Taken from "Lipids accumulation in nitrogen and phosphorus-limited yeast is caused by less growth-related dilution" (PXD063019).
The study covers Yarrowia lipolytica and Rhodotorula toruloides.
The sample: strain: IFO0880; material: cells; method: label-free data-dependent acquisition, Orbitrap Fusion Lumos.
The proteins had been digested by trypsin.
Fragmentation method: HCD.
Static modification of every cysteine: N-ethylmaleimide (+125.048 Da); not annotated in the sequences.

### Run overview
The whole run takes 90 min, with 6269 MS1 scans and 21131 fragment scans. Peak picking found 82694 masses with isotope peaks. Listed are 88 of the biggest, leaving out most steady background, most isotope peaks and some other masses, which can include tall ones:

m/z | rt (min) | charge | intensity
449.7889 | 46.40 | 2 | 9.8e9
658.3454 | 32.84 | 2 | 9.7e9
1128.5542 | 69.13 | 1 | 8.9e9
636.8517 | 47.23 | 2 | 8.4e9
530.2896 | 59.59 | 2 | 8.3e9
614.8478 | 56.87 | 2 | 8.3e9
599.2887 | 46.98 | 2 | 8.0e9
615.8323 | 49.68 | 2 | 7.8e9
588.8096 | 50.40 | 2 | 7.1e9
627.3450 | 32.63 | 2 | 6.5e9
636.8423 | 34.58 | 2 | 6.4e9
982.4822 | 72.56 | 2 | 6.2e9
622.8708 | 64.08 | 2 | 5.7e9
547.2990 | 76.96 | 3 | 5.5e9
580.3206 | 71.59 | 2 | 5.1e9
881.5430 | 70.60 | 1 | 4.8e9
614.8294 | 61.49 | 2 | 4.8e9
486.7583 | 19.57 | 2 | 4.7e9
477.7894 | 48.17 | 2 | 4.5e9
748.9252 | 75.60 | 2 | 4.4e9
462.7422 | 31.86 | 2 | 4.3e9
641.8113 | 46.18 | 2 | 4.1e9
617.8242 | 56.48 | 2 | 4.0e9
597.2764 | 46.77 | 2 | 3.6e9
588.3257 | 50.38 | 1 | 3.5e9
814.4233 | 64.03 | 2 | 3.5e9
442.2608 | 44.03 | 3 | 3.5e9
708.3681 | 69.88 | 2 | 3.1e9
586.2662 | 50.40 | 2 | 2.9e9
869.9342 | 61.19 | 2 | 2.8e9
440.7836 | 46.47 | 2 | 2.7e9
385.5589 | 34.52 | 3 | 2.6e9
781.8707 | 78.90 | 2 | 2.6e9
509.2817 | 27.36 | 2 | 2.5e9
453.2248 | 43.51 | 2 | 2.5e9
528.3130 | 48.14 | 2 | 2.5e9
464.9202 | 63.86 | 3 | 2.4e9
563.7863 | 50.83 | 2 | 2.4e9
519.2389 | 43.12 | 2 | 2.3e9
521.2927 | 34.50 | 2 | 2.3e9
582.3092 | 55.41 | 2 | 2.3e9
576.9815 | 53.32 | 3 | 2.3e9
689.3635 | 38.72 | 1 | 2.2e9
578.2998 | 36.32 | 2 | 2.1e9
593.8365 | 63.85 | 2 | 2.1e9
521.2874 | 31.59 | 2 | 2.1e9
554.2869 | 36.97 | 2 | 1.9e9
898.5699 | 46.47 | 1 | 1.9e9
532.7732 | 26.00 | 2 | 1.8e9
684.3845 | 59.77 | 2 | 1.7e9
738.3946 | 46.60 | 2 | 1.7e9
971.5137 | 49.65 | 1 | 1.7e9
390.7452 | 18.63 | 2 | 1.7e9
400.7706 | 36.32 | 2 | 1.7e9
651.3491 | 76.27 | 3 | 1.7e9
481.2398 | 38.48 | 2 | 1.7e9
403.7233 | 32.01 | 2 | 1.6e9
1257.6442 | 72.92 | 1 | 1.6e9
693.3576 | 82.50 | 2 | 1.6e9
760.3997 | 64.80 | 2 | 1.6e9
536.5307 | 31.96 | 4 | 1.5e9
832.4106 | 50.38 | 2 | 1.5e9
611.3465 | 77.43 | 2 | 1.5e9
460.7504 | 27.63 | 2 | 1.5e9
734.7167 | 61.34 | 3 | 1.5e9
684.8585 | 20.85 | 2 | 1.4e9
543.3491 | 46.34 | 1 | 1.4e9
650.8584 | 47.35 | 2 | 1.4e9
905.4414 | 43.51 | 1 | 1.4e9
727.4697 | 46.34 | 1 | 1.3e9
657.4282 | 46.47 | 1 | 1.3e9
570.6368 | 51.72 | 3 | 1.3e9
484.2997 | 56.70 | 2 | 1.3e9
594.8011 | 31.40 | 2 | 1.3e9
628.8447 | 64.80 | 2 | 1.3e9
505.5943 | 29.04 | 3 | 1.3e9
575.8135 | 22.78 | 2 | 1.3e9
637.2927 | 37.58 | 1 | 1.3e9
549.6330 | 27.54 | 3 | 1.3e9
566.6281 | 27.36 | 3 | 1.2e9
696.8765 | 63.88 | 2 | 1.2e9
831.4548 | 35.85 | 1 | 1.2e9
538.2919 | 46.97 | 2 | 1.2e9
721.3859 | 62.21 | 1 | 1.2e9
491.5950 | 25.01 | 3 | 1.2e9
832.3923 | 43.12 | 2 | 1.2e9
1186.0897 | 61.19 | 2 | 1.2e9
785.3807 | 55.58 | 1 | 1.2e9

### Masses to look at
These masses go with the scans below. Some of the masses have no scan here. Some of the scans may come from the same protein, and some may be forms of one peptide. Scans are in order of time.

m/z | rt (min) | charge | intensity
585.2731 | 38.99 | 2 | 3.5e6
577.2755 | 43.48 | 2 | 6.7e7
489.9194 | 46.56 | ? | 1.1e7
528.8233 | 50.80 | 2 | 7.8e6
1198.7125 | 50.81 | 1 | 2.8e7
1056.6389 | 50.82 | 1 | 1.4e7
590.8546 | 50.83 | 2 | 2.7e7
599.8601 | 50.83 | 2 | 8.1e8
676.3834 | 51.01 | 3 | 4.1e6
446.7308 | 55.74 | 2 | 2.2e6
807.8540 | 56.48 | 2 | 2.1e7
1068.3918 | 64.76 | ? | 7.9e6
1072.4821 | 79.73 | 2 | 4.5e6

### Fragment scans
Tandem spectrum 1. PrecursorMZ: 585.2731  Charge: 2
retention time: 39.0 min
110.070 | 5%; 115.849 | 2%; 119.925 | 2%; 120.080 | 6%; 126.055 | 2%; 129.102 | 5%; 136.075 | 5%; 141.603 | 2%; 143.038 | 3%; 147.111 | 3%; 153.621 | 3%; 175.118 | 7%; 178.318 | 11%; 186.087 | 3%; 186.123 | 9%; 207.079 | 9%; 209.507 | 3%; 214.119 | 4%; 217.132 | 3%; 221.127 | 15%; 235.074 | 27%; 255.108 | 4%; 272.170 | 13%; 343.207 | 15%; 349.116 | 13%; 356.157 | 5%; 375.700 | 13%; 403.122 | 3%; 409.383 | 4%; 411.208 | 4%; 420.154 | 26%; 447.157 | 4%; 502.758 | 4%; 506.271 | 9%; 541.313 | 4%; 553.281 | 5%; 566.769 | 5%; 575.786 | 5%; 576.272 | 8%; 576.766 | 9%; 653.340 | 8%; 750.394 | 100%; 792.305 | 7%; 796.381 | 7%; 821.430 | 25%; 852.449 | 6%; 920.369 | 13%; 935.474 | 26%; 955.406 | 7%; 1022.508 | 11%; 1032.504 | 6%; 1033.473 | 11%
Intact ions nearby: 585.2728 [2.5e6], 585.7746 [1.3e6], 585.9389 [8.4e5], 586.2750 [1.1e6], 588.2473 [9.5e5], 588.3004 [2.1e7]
Fragment assignments: 175.118 y1, 272.170 y2, 343.207 y3, 506.271 y4, 653.340 y5, 750.394 y6, 375.700 y6++, 821.430 y7, 935.474 y8, 1022.508 y9, 235.074 b2, 349.116 b3, 420.154 b4, 356.157 b4-CH4SO, 403.122 b4-NH3, 207.079 a2, 576.272 precursor-H2O++, 576.766 precursor-NH3++, 186.087 int. NA, 120.080 immonium F, 136.075 immonium Y
Best hit: M(ox)SNAPFYAPR
Confidence: 99%
Protein: acetyl-CoA C-acetyltransferase (AAT19DRAFT_8678, A0A2T0AI07)

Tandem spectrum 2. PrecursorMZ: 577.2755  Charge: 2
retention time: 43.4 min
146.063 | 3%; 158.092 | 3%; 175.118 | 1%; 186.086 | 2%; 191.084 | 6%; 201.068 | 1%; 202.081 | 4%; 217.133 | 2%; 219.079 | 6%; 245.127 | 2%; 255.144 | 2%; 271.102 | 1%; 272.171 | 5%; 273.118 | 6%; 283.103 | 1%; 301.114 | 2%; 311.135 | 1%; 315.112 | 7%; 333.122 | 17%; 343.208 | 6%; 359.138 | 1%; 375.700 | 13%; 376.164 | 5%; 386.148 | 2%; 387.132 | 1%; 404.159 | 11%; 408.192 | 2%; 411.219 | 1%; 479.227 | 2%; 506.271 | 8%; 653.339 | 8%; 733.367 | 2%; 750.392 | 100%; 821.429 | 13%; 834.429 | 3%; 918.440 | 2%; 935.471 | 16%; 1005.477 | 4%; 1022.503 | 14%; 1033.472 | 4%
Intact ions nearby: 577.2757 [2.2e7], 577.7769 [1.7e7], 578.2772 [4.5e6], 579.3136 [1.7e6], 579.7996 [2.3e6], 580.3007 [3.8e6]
Against scan 1, this peptide measures about 16.00 Da lighter. Shared peaks include that scan's y3, y4, y5, y6, y6++, y7, y8 and y9. Shifted by that mass: that scan's b2 to 219.079, b3 to 333.122, b4 to 404.159.
Fragment assignments: 175.118 y1, 272.171 y2, 343.208 y3, 506.271 y4, 653.339 y5, 750.392 y6, 375.700 y6++, 821.429 y7, 411.219 y7++, 935.471 y8, 1022.503 y9, 219.079 b2, 333.122 b3, 404.159 b4, 158.092 y1-NH3, 255.144 y2-NH3, 733.367 y6-NH3, 918.440 y8-NH3, 1005.477 y9-NH3, 201.068 b2-H2O, 315.112 b3-H2O, 386.148 b4-H2O, 387.132 b4-NH3, 191.084 a2, 376.164 a4, 186.086 int. NA, 202.081 int. SN, 217.133 int. PF-CO, 245.127 int. PF, 273.118 int. SNA, 408.192 int. PFY, 479.227 int. APFY
Best hit: MSNAPFYAPR
Confidence: 99%
Protein: acetyl-CoA C-acetyltransferase (AAT19DRAFT_8678, A0A2T0AI07)

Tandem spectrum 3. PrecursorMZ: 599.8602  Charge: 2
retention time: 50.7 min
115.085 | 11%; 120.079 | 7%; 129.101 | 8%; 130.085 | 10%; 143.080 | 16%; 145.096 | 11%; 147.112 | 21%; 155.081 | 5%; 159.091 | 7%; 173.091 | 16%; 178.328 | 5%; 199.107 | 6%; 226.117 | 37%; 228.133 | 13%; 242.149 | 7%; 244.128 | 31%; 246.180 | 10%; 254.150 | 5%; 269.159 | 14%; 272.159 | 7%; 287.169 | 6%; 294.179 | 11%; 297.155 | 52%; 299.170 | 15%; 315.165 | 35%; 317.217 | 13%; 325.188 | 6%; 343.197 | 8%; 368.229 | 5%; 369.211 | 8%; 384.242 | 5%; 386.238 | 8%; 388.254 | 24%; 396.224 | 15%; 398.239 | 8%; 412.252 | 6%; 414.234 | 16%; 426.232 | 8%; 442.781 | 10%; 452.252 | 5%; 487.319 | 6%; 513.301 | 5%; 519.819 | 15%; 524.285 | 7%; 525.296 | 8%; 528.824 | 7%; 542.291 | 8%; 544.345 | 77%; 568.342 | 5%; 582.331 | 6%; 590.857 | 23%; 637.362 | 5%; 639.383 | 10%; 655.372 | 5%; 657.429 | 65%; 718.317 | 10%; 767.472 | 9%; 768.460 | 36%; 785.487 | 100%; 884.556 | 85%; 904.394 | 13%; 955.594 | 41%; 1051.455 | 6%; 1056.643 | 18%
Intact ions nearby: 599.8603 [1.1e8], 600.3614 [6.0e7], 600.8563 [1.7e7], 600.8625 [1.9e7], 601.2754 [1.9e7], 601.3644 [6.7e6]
Fragment assignments: 147.112 y1, 246.180 y2, 317.217 y3, 388.254 y4, 487.319 y5, 544.345 y6, 657.429 y7, 785.487 y8, 884.556 y9, 442.781 y9++, 955.594 y10, 1056.643 y11, 528.824 y11++, 143.080 b2, 244.128 b3, 315.165 b4, 414.234 b5, 542.291 b6, 655.372 b7, 129.101 y1-H2O, 130.085 y1-NH3, 768.460 y8-NH3, 519.819 y11-H2O++, 226.117 b3-H2O, 297.155 b4-H2O, 396.224 b5-H2O, 524.285 b6-H2O, 637.362 b7-H2O, 115.085 a2, 287.169 a4, 386.238 a5, 590.857 precursor-H2O++, 145.096 int. AT-CO, 155.081 int. AT-H2O, 173.091 int. AT, 228.133 int. VQ, 242.149 int. QL, 254.150 int. TAV-H2O, 272.159 int. TAV, 299.170 int. AVQ, 343.197 int. ATAV, 398.239 int. VQLG, 412.252 int. AVQL
Best hit: AATAVQLGVAAVK
Confidence: 99%
Protein: acetyl-CoA C-acetyltransferase (AAT19DRAFT_8678, A0A2T0AI07)

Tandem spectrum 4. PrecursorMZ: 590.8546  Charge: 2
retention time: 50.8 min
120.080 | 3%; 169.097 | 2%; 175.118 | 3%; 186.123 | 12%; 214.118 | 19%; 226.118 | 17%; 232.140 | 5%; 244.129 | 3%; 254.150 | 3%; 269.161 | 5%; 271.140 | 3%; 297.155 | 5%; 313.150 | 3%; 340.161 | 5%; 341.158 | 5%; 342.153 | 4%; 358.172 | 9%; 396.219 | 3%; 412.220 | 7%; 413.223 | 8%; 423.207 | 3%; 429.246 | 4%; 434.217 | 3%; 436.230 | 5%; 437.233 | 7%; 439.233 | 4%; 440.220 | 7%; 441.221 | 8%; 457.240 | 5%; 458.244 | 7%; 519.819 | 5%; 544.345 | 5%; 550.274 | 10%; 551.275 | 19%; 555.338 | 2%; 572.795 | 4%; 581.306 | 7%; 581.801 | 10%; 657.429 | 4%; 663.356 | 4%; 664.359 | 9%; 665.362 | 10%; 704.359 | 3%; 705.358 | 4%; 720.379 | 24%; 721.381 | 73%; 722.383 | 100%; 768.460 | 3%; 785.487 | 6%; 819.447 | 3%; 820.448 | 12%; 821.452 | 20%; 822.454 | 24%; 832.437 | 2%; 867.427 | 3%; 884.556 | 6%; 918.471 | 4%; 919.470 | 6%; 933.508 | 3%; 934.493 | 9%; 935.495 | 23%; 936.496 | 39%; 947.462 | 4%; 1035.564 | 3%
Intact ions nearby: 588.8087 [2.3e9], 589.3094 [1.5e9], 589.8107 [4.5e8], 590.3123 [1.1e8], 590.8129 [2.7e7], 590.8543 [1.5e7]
Fragment assignments: 544.345 y6, 657.429 y7, 785.487 y8, 884.556 y9, 519.819 y11++, 555.338 y12++, 226.118 b3, 297.155 b4, 768.460 y8-NH3, 269.161 a4
Best hit: AAT(-h2o)AVQLGVAAVK
Confidence: 25%
Protein: acetyl-CoA C-acetyltransferase (AAT19DRAFT_8678, A0A2T0AI07), if the peptide is right

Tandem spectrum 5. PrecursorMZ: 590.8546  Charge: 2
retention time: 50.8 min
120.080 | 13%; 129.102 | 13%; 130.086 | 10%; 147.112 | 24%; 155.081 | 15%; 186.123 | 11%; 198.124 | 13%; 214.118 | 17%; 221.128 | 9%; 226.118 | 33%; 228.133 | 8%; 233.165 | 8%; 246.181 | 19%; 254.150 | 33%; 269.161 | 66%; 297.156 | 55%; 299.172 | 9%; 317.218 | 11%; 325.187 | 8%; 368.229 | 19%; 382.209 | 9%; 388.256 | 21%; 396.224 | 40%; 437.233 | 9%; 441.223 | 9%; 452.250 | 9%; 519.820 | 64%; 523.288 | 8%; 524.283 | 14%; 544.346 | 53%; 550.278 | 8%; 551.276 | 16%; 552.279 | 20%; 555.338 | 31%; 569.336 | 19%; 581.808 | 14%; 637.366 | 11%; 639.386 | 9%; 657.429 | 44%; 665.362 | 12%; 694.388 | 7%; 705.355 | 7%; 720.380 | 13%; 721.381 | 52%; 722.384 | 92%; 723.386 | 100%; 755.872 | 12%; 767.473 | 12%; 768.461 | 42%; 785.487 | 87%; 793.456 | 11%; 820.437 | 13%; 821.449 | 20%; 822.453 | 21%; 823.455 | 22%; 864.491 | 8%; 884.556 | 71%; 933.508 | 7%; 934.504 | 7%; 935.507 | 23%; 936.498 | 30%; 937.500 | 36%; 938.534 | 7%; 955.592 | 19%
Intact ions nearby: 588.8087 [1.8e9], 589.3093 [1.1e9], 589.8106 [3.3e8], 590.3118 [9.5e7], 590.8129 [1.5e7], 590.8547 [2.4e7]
Compared with scan 3, this peptide measures about 18.01 Da lighter. Shared peaks include that scan's y2, y3, y4, y6, y7, y8, y9 and y10. Moved by the same mass: that scan's b3 to 226.118, b4 to 297.156, b5 to 396.224, b6 to 524.283, b7 to 637.366.
Fragment assignments: 147.112 y1, 246.181 y2, 317.218 y3, 388.256 y4, 544.346 y6, 657.429 y7, 785.487 y8, 884.556 y9, 955.592 y10, 519.820 y11++, 555.338 y12++, 226.118 b3, 297.156 b4, 396.224 b5, 524.283 b6, 637.366 b7, 694.388 b8, 793.456 b9, 864.491 b10, 129.102 y1-H2O, 130.086 y1-NH3, 768.461 y8-NH3, 198.124 a3, 269.161 a4, 368.229 a5, 155.081 int. AT(-h2o), 228.133 int. VQ, 254.150 int. T(-h2o)AV, 299.172 int. AVQ, 325.187 int. AT(-h2o)AV, 382.209 int. T(-h2o)AVQ
Best hit: AAT(-h2o)AVQLGVAAVK
Confidence: 90%
Protein: acetyl-CoA C-acetyltransferase (AAT19DRAFT_8678, A0A2T0AI07)

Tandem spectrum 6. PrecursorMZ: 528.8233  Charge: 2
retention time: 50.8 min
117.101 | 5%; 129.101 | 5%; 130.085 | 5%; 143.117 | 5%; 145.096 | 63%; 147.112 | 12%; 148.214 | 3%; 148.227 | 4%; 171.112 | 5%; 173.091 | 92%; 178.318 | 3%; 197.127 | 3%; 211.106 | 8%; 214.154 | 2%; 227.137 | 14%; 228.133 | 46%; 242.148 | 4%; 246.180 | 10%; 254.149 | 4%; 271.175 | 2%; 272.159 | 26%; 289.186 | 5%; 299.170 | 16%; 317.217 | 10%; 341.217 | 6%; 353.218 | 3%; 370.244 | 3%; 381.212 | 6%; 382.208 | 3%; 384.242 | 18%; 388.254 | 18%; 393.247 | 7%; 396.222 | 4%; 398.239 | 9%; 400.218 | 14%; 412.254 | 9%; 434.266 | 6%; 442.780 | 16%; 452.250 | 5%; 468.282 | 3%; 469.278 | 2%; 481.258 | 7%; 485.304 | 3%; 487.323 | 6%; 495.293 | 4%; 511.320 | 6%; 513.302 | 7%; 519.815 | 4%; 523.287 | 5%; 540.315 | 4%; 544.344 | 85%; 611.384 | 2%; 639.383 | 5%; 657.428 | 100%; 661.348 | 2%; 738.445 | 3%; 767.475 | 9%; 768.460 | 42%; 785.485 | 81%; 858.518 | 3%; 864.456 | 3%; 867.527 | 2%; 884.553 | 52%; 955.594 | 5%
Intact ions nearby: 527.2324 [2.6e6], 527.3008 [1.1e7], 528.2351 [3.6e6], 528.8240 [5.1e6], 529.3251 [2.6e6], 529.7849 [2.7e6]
Relative to scan 3, the neutral mass is about 142.07 Da lighter. The two peak together, so the shorter may have broken off the longer in the ion source. Shared peaks include that scan's y4, y5, y6, y7, y8, y9, y9++ and y10. Moved by the same mass: that scan's b4 to 173.091 (b2 here), b5 to 272.159 (b3 here), b6 to 400.218 (b4 here), b7 to 513.302 (b5 here).
Fragment assignments: 147.112 y1, 246.180 y2, 317.217 y3, 388.254 y4, 487.323 y5, 544.344 y6, 657.428 y7, 785.485 y8, 393.247 y8++, 884.553 y9, 442.780 y9++, 955.594 y10, 173.091 b2, 272.159 b3, 400.218 b4, 513.302 b5, 129.101 y1-H2O, 130.085 y1-NH3, 370.244 y4-H2O, 768.460 y8-NH3, 867.527 y9-NH3, 434.266 y9-NH3++, 254.149 b3-H2O, 382.208 b4-H2O, 495.293 b5-H2O, 145.096 a2, 485.304 a5, 519.815 precursor-H2O++, 143.117 int. AV-CO, 171.112 int. AV, 214.154 int. QL-CO, 228.133 int. VQ, 242.148 int. QL, 299.170 int. AVQ, 341.217 int. VQL, 398.239 int. VQLG, 412.254 int. AVQL
Best hit: TAVQLGVAAVK
Confidence: 99%
Protein: acetyl-CoA C-acetyltransferase (AAT19DRAFT_8678, A0A2T0AI07)

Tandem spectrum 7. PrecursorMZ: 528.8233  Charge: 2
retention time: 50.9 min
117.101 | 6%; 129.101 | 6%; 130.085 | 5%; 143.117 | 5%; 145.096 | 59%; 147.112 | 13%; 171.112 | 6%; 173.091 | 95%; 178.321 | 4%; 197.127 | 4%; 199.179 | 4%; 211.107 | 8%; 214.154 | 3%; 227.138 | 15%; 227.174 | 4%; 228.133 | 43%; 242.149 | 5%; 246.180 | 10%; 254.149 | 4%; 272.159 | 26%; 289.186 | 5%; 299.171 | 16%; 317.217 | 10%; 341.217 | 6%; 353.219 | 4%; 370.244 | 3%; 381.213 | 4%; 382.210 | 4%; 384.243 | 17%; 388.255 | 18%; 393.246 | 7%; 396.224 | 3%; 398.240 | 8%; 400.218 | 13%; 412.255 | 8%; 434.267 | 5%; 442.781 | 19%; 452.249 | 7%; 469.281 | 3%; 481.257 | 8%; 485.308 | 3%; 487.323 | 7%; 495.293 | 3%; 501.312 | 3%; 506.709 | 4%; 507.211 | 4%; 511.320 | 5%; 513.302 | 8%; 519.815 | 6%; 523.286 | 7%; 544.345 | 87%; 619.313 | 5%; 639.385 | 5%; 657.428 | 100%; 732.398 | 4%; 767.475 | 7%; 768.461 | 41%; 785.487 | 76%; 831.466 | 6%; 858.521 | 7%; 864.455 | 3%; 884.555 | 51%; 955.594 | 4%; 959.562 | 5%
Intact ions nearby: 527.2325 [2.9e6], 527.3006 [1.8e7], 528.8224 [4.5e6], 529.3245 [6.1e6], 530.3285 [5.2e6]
Same precursor as scan 6 and at about the same time. The peaks in common include that scan's y5, y6, y7, y8, y8++, y9, y9++ and y10.
Fragment assignments: 147.112 y1, 246.180 y2, 317.217 y3, 388.255 y4, 487.323 y5, 544.345 y6, 657.428 y7, 785.487 y8, 393.246 y8++, 884.555 y9, 442.781 y9++, 955.594 y10, 173.091 b2, 272.159 b3, 400.218 b4, 513.302 b5, 129.101 y1-H2O, 130.085 y1-NH3, 370.244 y4-H2O, 768.461 y8-NH3, 434.267 y9-NH3++, 254.149 b3-H2O, 382.210 b4-H2O, 495.293 b5-H2O, 145.096 a2, 485.308 a5, 519.815 precursor-H2O++, 143.117 int. AV-CO, 171.112 int. AV, 214.154 int. QL-CO, 228.133 int. VQ, 242.149 int. QL, 299.171 int. AVQ, 341.217 int. VQL, 398.240 int. VQLG, 412.255 int. AVQL
Best hit: TAVQLGVAAVK
Confidence: 99%
Protein: acetyl-CoA C-acetyltransferase (AAT19DRAFT_8678, A0A2T0AI07)

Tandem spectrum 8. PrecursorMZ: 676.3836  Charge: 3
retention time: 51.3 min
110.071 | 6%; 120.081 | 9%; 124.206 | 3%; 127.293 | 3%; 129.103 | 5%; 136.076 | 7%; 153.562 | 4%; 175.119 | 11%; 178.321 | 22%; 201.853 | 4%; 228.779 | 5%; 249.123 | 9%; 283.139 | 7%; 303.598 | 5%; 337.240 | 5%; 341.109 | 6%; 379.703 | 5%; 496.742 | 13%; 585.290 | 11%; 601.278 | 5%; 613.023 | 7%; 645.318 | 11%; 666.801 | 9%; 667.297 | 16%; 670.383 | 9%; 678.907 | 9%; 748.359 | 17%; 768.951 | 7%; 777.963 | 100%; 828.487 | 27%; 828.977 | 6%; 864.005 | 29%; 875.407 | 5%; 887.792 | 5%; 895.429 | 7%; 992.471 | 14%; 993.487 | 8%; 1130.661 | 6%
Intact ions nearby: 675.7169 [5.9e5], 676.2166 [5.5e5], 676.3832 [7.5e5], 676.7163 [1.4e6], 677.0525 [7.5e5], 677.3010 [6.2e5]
Fragment assignments: 175.119 y1, 678.907 y12++, 777.963 y14++, 828.487 y15++, 864.005 y16++, 768.951 y14-H2O++, 283.139 b3-H2O, 670.383 precursor-H2O+++
Best hit: ATQATPTPLPPRQPPLSVR
Confidence: 90%
Protein: Transmembrane protein (FGENESH: predicted gene_6.529, A0A0K3CKL0)
Apparently also in the isolation window: EDNPFYSWHR, 2+, precursor 675.80. Ions: 585.290 y4, 748.359 y5, 895.429 y6, 992.471 y7

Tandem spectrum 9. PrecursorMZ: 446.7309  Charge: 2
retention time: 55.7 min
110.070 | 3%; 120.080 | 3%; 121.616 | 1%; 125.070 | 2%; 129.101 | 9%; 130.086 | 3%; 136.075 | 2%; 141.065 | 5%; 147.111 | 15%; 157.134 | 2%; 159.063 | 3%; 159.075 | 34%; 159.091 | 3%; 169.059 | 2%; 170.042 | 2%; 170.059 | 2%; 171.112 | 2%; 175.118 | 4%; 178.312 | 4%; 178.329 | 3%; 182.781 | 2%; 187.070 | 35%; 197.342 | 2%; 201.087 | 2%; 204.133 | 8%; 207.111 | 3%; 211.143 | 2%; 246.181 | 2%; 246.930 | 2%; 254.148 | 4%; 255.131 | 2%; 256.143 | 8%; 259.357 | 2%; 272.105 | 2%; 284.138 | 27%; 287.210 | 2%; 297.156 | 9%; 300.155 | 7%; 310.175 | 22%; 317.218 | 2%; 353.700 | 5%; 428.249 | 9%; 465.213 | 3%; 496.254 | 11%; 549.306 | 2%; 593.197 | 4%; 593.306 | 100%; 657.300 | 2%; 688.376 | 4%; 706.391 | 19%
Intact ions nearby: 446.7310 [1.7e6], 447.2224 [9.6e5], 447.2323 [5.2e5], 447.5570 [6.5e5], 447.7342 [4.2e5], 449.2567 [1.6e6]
Fragment assignments: 147.111 y1, 310.175 y2, 496.254 y3, 593.306 y4, 297.156 y4++, 706.391 y5, 353.700 y5++, 187.070 b2, 300.155 b3, 129.101 y1-H2O, 130.086 y1-NH3, 169.059 b2-H2O, 159.075 a2, 211.143 int. LP, 256.143 int. PW-CO, 284.138 int. PW, 136.075 immonium Y, 159.091 immonium W
Best hit: DALPWYK
Confidence: 80%
Protein: BY PROTMAP: gi|472581057|gb|EMS18812.1| ubiquitin-protein ligase Sel1/Ubx2 [Rhodosporidium toruloides NP11] gi|647403173|emb|CDR49331.1| RHTO0S25e01464g1_1 [Rhodosporidium toruloides] (FGENESH: predicted gene_9.370, A0A0K3CJR6), if the peptide is right

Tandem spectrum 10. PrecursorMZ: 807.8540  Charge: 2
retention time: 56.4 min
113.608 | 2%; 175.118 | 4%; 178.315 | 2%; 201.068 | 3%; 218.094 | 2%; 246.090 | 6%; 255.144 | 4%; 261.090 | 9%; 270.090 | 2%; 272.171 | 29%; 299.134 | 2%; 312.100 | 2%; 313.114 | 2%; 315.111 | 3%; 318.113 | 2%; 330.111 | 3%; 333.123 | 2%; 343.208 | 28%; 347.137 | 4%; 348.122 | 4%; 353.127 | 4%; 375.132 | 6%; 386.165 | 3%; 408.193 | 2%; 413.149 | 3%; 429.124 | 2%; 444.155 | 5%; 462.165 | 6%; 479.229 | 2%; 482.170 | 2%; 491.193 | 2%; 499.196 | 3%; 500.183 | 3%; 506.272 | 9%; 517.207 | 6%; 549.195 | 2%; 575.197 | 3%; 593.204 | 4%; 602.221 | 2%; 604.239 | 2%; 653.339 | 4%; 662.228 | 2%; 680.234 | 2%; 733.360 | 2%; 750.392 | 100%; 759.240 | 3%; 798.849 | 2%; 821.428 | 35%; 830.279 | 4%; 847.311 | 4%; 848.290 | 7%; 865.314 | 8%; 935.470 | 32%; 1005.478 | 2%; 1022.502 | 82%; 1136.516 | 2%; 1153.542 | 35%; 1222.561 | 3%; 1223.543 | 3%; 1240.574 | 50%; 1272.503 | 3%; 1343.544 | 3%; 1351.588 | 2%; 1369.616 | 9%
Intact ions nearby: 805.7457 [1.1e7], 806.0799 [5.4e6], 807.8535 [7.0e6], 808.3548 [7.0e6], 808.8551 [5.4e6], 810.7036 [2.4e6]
Relative to scan 2, this peptide measures about 461.16 Da heavier. The peaks in common include scan 2's y2, y3, y4, y5, y6, y7, y8 and y9. Moved by the same mass: scan 2's b2 to 680.234 (b7 here), b4 to 865.314 (b9 here).
Fragment assignments: 175.118 y1, 272.171 y2, 343.208 y3, 506.272 y4, 653.339 y5, 750.392 y6, 821.428 y7, 935.470 y8, 1022.502 y9, 1153.542 y10, 1240.574 y11, 1369.616 y12, 246.090 b3, 375.132 b4, 462.165 b5, 593.204 b6, 680.234 b7, 865.314 b9, 1272.503 b12, 1343.544 b13, 255.144 y2-NH3, 733.360 y6-NH3, 1005.478 y9-NH3, 1136.516 y10-NH3, 1222.561 y11-H2O, 1223.543 y11-NH3, 444.155 b5-H2O, 575.197 b6-H2O, 662.228 b7-H2O, 847.311 b9-H2O, 848.290 b9-NH3, 218.094 a3, 347.137 a4, 798.849 precursor-H2O++, 261.090 int. ME, 315.111 int. MSN-H2O, 318.113 int. GME, 330.111 int. MES-H2O, 333.123 int. MSN, 348.122 int. MES, 408.193 int. PFY, 479.229 int. APFY
Best hit: GGMESMSNAPFYAPR
Confidence: 99%
Protein: acetyl-CoA C-acetyltransferase (AAT19DRAFT_8678, A0A2T0AI07)

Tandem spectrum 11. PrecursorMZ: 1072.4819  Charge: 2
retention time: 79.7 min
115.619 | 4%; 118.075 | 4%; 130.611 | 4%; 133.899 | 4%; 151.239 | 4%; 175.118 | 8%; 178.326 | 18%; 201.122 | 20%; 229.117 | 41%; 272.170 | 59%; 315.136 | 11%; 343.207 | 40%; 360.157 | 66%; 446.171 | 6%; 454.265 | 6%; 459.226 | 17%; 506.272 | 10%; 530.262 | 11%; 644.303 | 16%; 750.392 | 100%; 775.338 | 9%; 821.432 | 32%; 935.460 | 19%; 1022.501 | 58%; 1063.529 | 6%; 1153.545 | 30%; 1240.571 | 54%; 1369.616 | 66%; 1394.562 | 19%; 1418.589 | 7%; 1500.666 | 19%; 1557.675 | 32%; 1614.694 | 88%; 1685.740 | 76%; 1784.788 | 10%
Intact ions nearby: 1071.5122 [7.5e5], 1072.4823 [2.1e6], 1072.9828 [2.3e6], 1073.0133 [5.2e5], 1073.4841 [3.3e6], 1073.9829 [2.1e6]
Relative to scan 10, this peptide measures about 529.26 Da heavier. Shared peaks include scan 10's y4, y6, y7, y8, y9, y10, y11 and y12. Shifted by that mass: scan 10's b3 to 775.338 (b8 here), b9 to 1394.562 (b14 here).
Fragment assignments: 175.118 y1, 272.170 y2, 343.207 y3, 506.272 y4, 750.392 y6, 821.432 y7, 935.460 y8, 1022.501 y9, 1153.545 y10, 1240.571 y11, 1369.616 y12, 1500.666 y13, 1557.675 y14, 1614.694 y15, 1685.740 y16, 1784.788 y17, 229.117 b2, 360.157 b3, 459.226 b4, 530.262 b5, 644.303 b7, 775.338 b8, 1394.562 b14, 201.122 a2
Best hit: DLMVAGGMESMSNAPFYAPR
Confidence: 99%
Protein: acetyl-CoA C-acetyltransferase (AAT19DRAFT_8678, A0A2T0AI07)

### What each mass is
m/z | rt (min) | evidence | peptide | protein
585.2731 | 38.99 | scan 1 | M(ox)SNAPFYAPR | acetyl-CoA C-acetyltransferase (A0A2T0AI07)
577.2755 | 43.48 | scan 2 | MSNAPFYAPR | acetyl-CoA C-acetyltransferase (A0A2T0AI07)
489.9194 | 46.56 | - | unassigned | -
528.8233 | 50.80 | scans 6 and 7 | TAVQLGVAAVK | acetyl-CoA C-acetyltransferase (A0A2T0AI07)
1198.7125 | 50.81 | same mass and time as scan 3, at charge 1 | AATAVQLGVAAVK | acetyl-CoA C-acetyltransferase (A0A2T0AI07)
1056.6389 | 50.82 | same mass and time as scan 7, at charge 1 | TAVQLGVAAVK | acetyl-CoA C-acetyltransferase (A0A2T0AI07)
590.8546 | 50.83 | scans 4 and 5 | AAT(-h2o)AVQLGVAAVK | acetyl-CoA C-acetyltransferase (A0A2T0AI07)
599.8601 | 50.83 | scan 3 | AATAVQLGVAAVK | acetyl-CoA C-acetyltransferase (A0A2T0AI07)
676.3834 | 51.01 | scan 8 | ATQATPTPLPPRQPPLSVR | Transmembrane protein (A0A0K3CKL0)
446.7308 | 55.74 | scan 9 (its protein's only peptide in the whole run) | DALPWYK (uncertain) | BY PROTMAP: gi|472581057|gb|EMS18812.1| ubiquitin-protein ligase Sel1/Ubx2 [Rhodosporidium toruloides NP11] gi|647403173|emb|CDR49331.1| RHTO0S25e01464g1_1 [Rhodosporidium toruloides] (A0A0K3CJR6), if the peptide is right (rests on one peptide)
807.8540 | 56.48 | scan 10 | GGMESMSNAPFYAPR | acetyl-CoA C-acetyltransferase (A0A2T0AI07)
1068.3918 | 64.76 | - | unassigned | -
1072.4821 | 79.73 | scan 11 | DLMVAGGMESMSNAPFYAPR | acetyl-CoA C-acetyltransferase (A0A2T0AI07)

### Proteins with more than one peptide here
- Scans 1, 2, 3, 5, 6, 7, 10 and 11: 5 peptides of acetyl-CoA C-acetyltransferase (AAT19DRAFT_8678, A0A2T0AI07). These scans cover residues 90-102 and 175-194 of its 454 residues. Scan 4 may belong here too.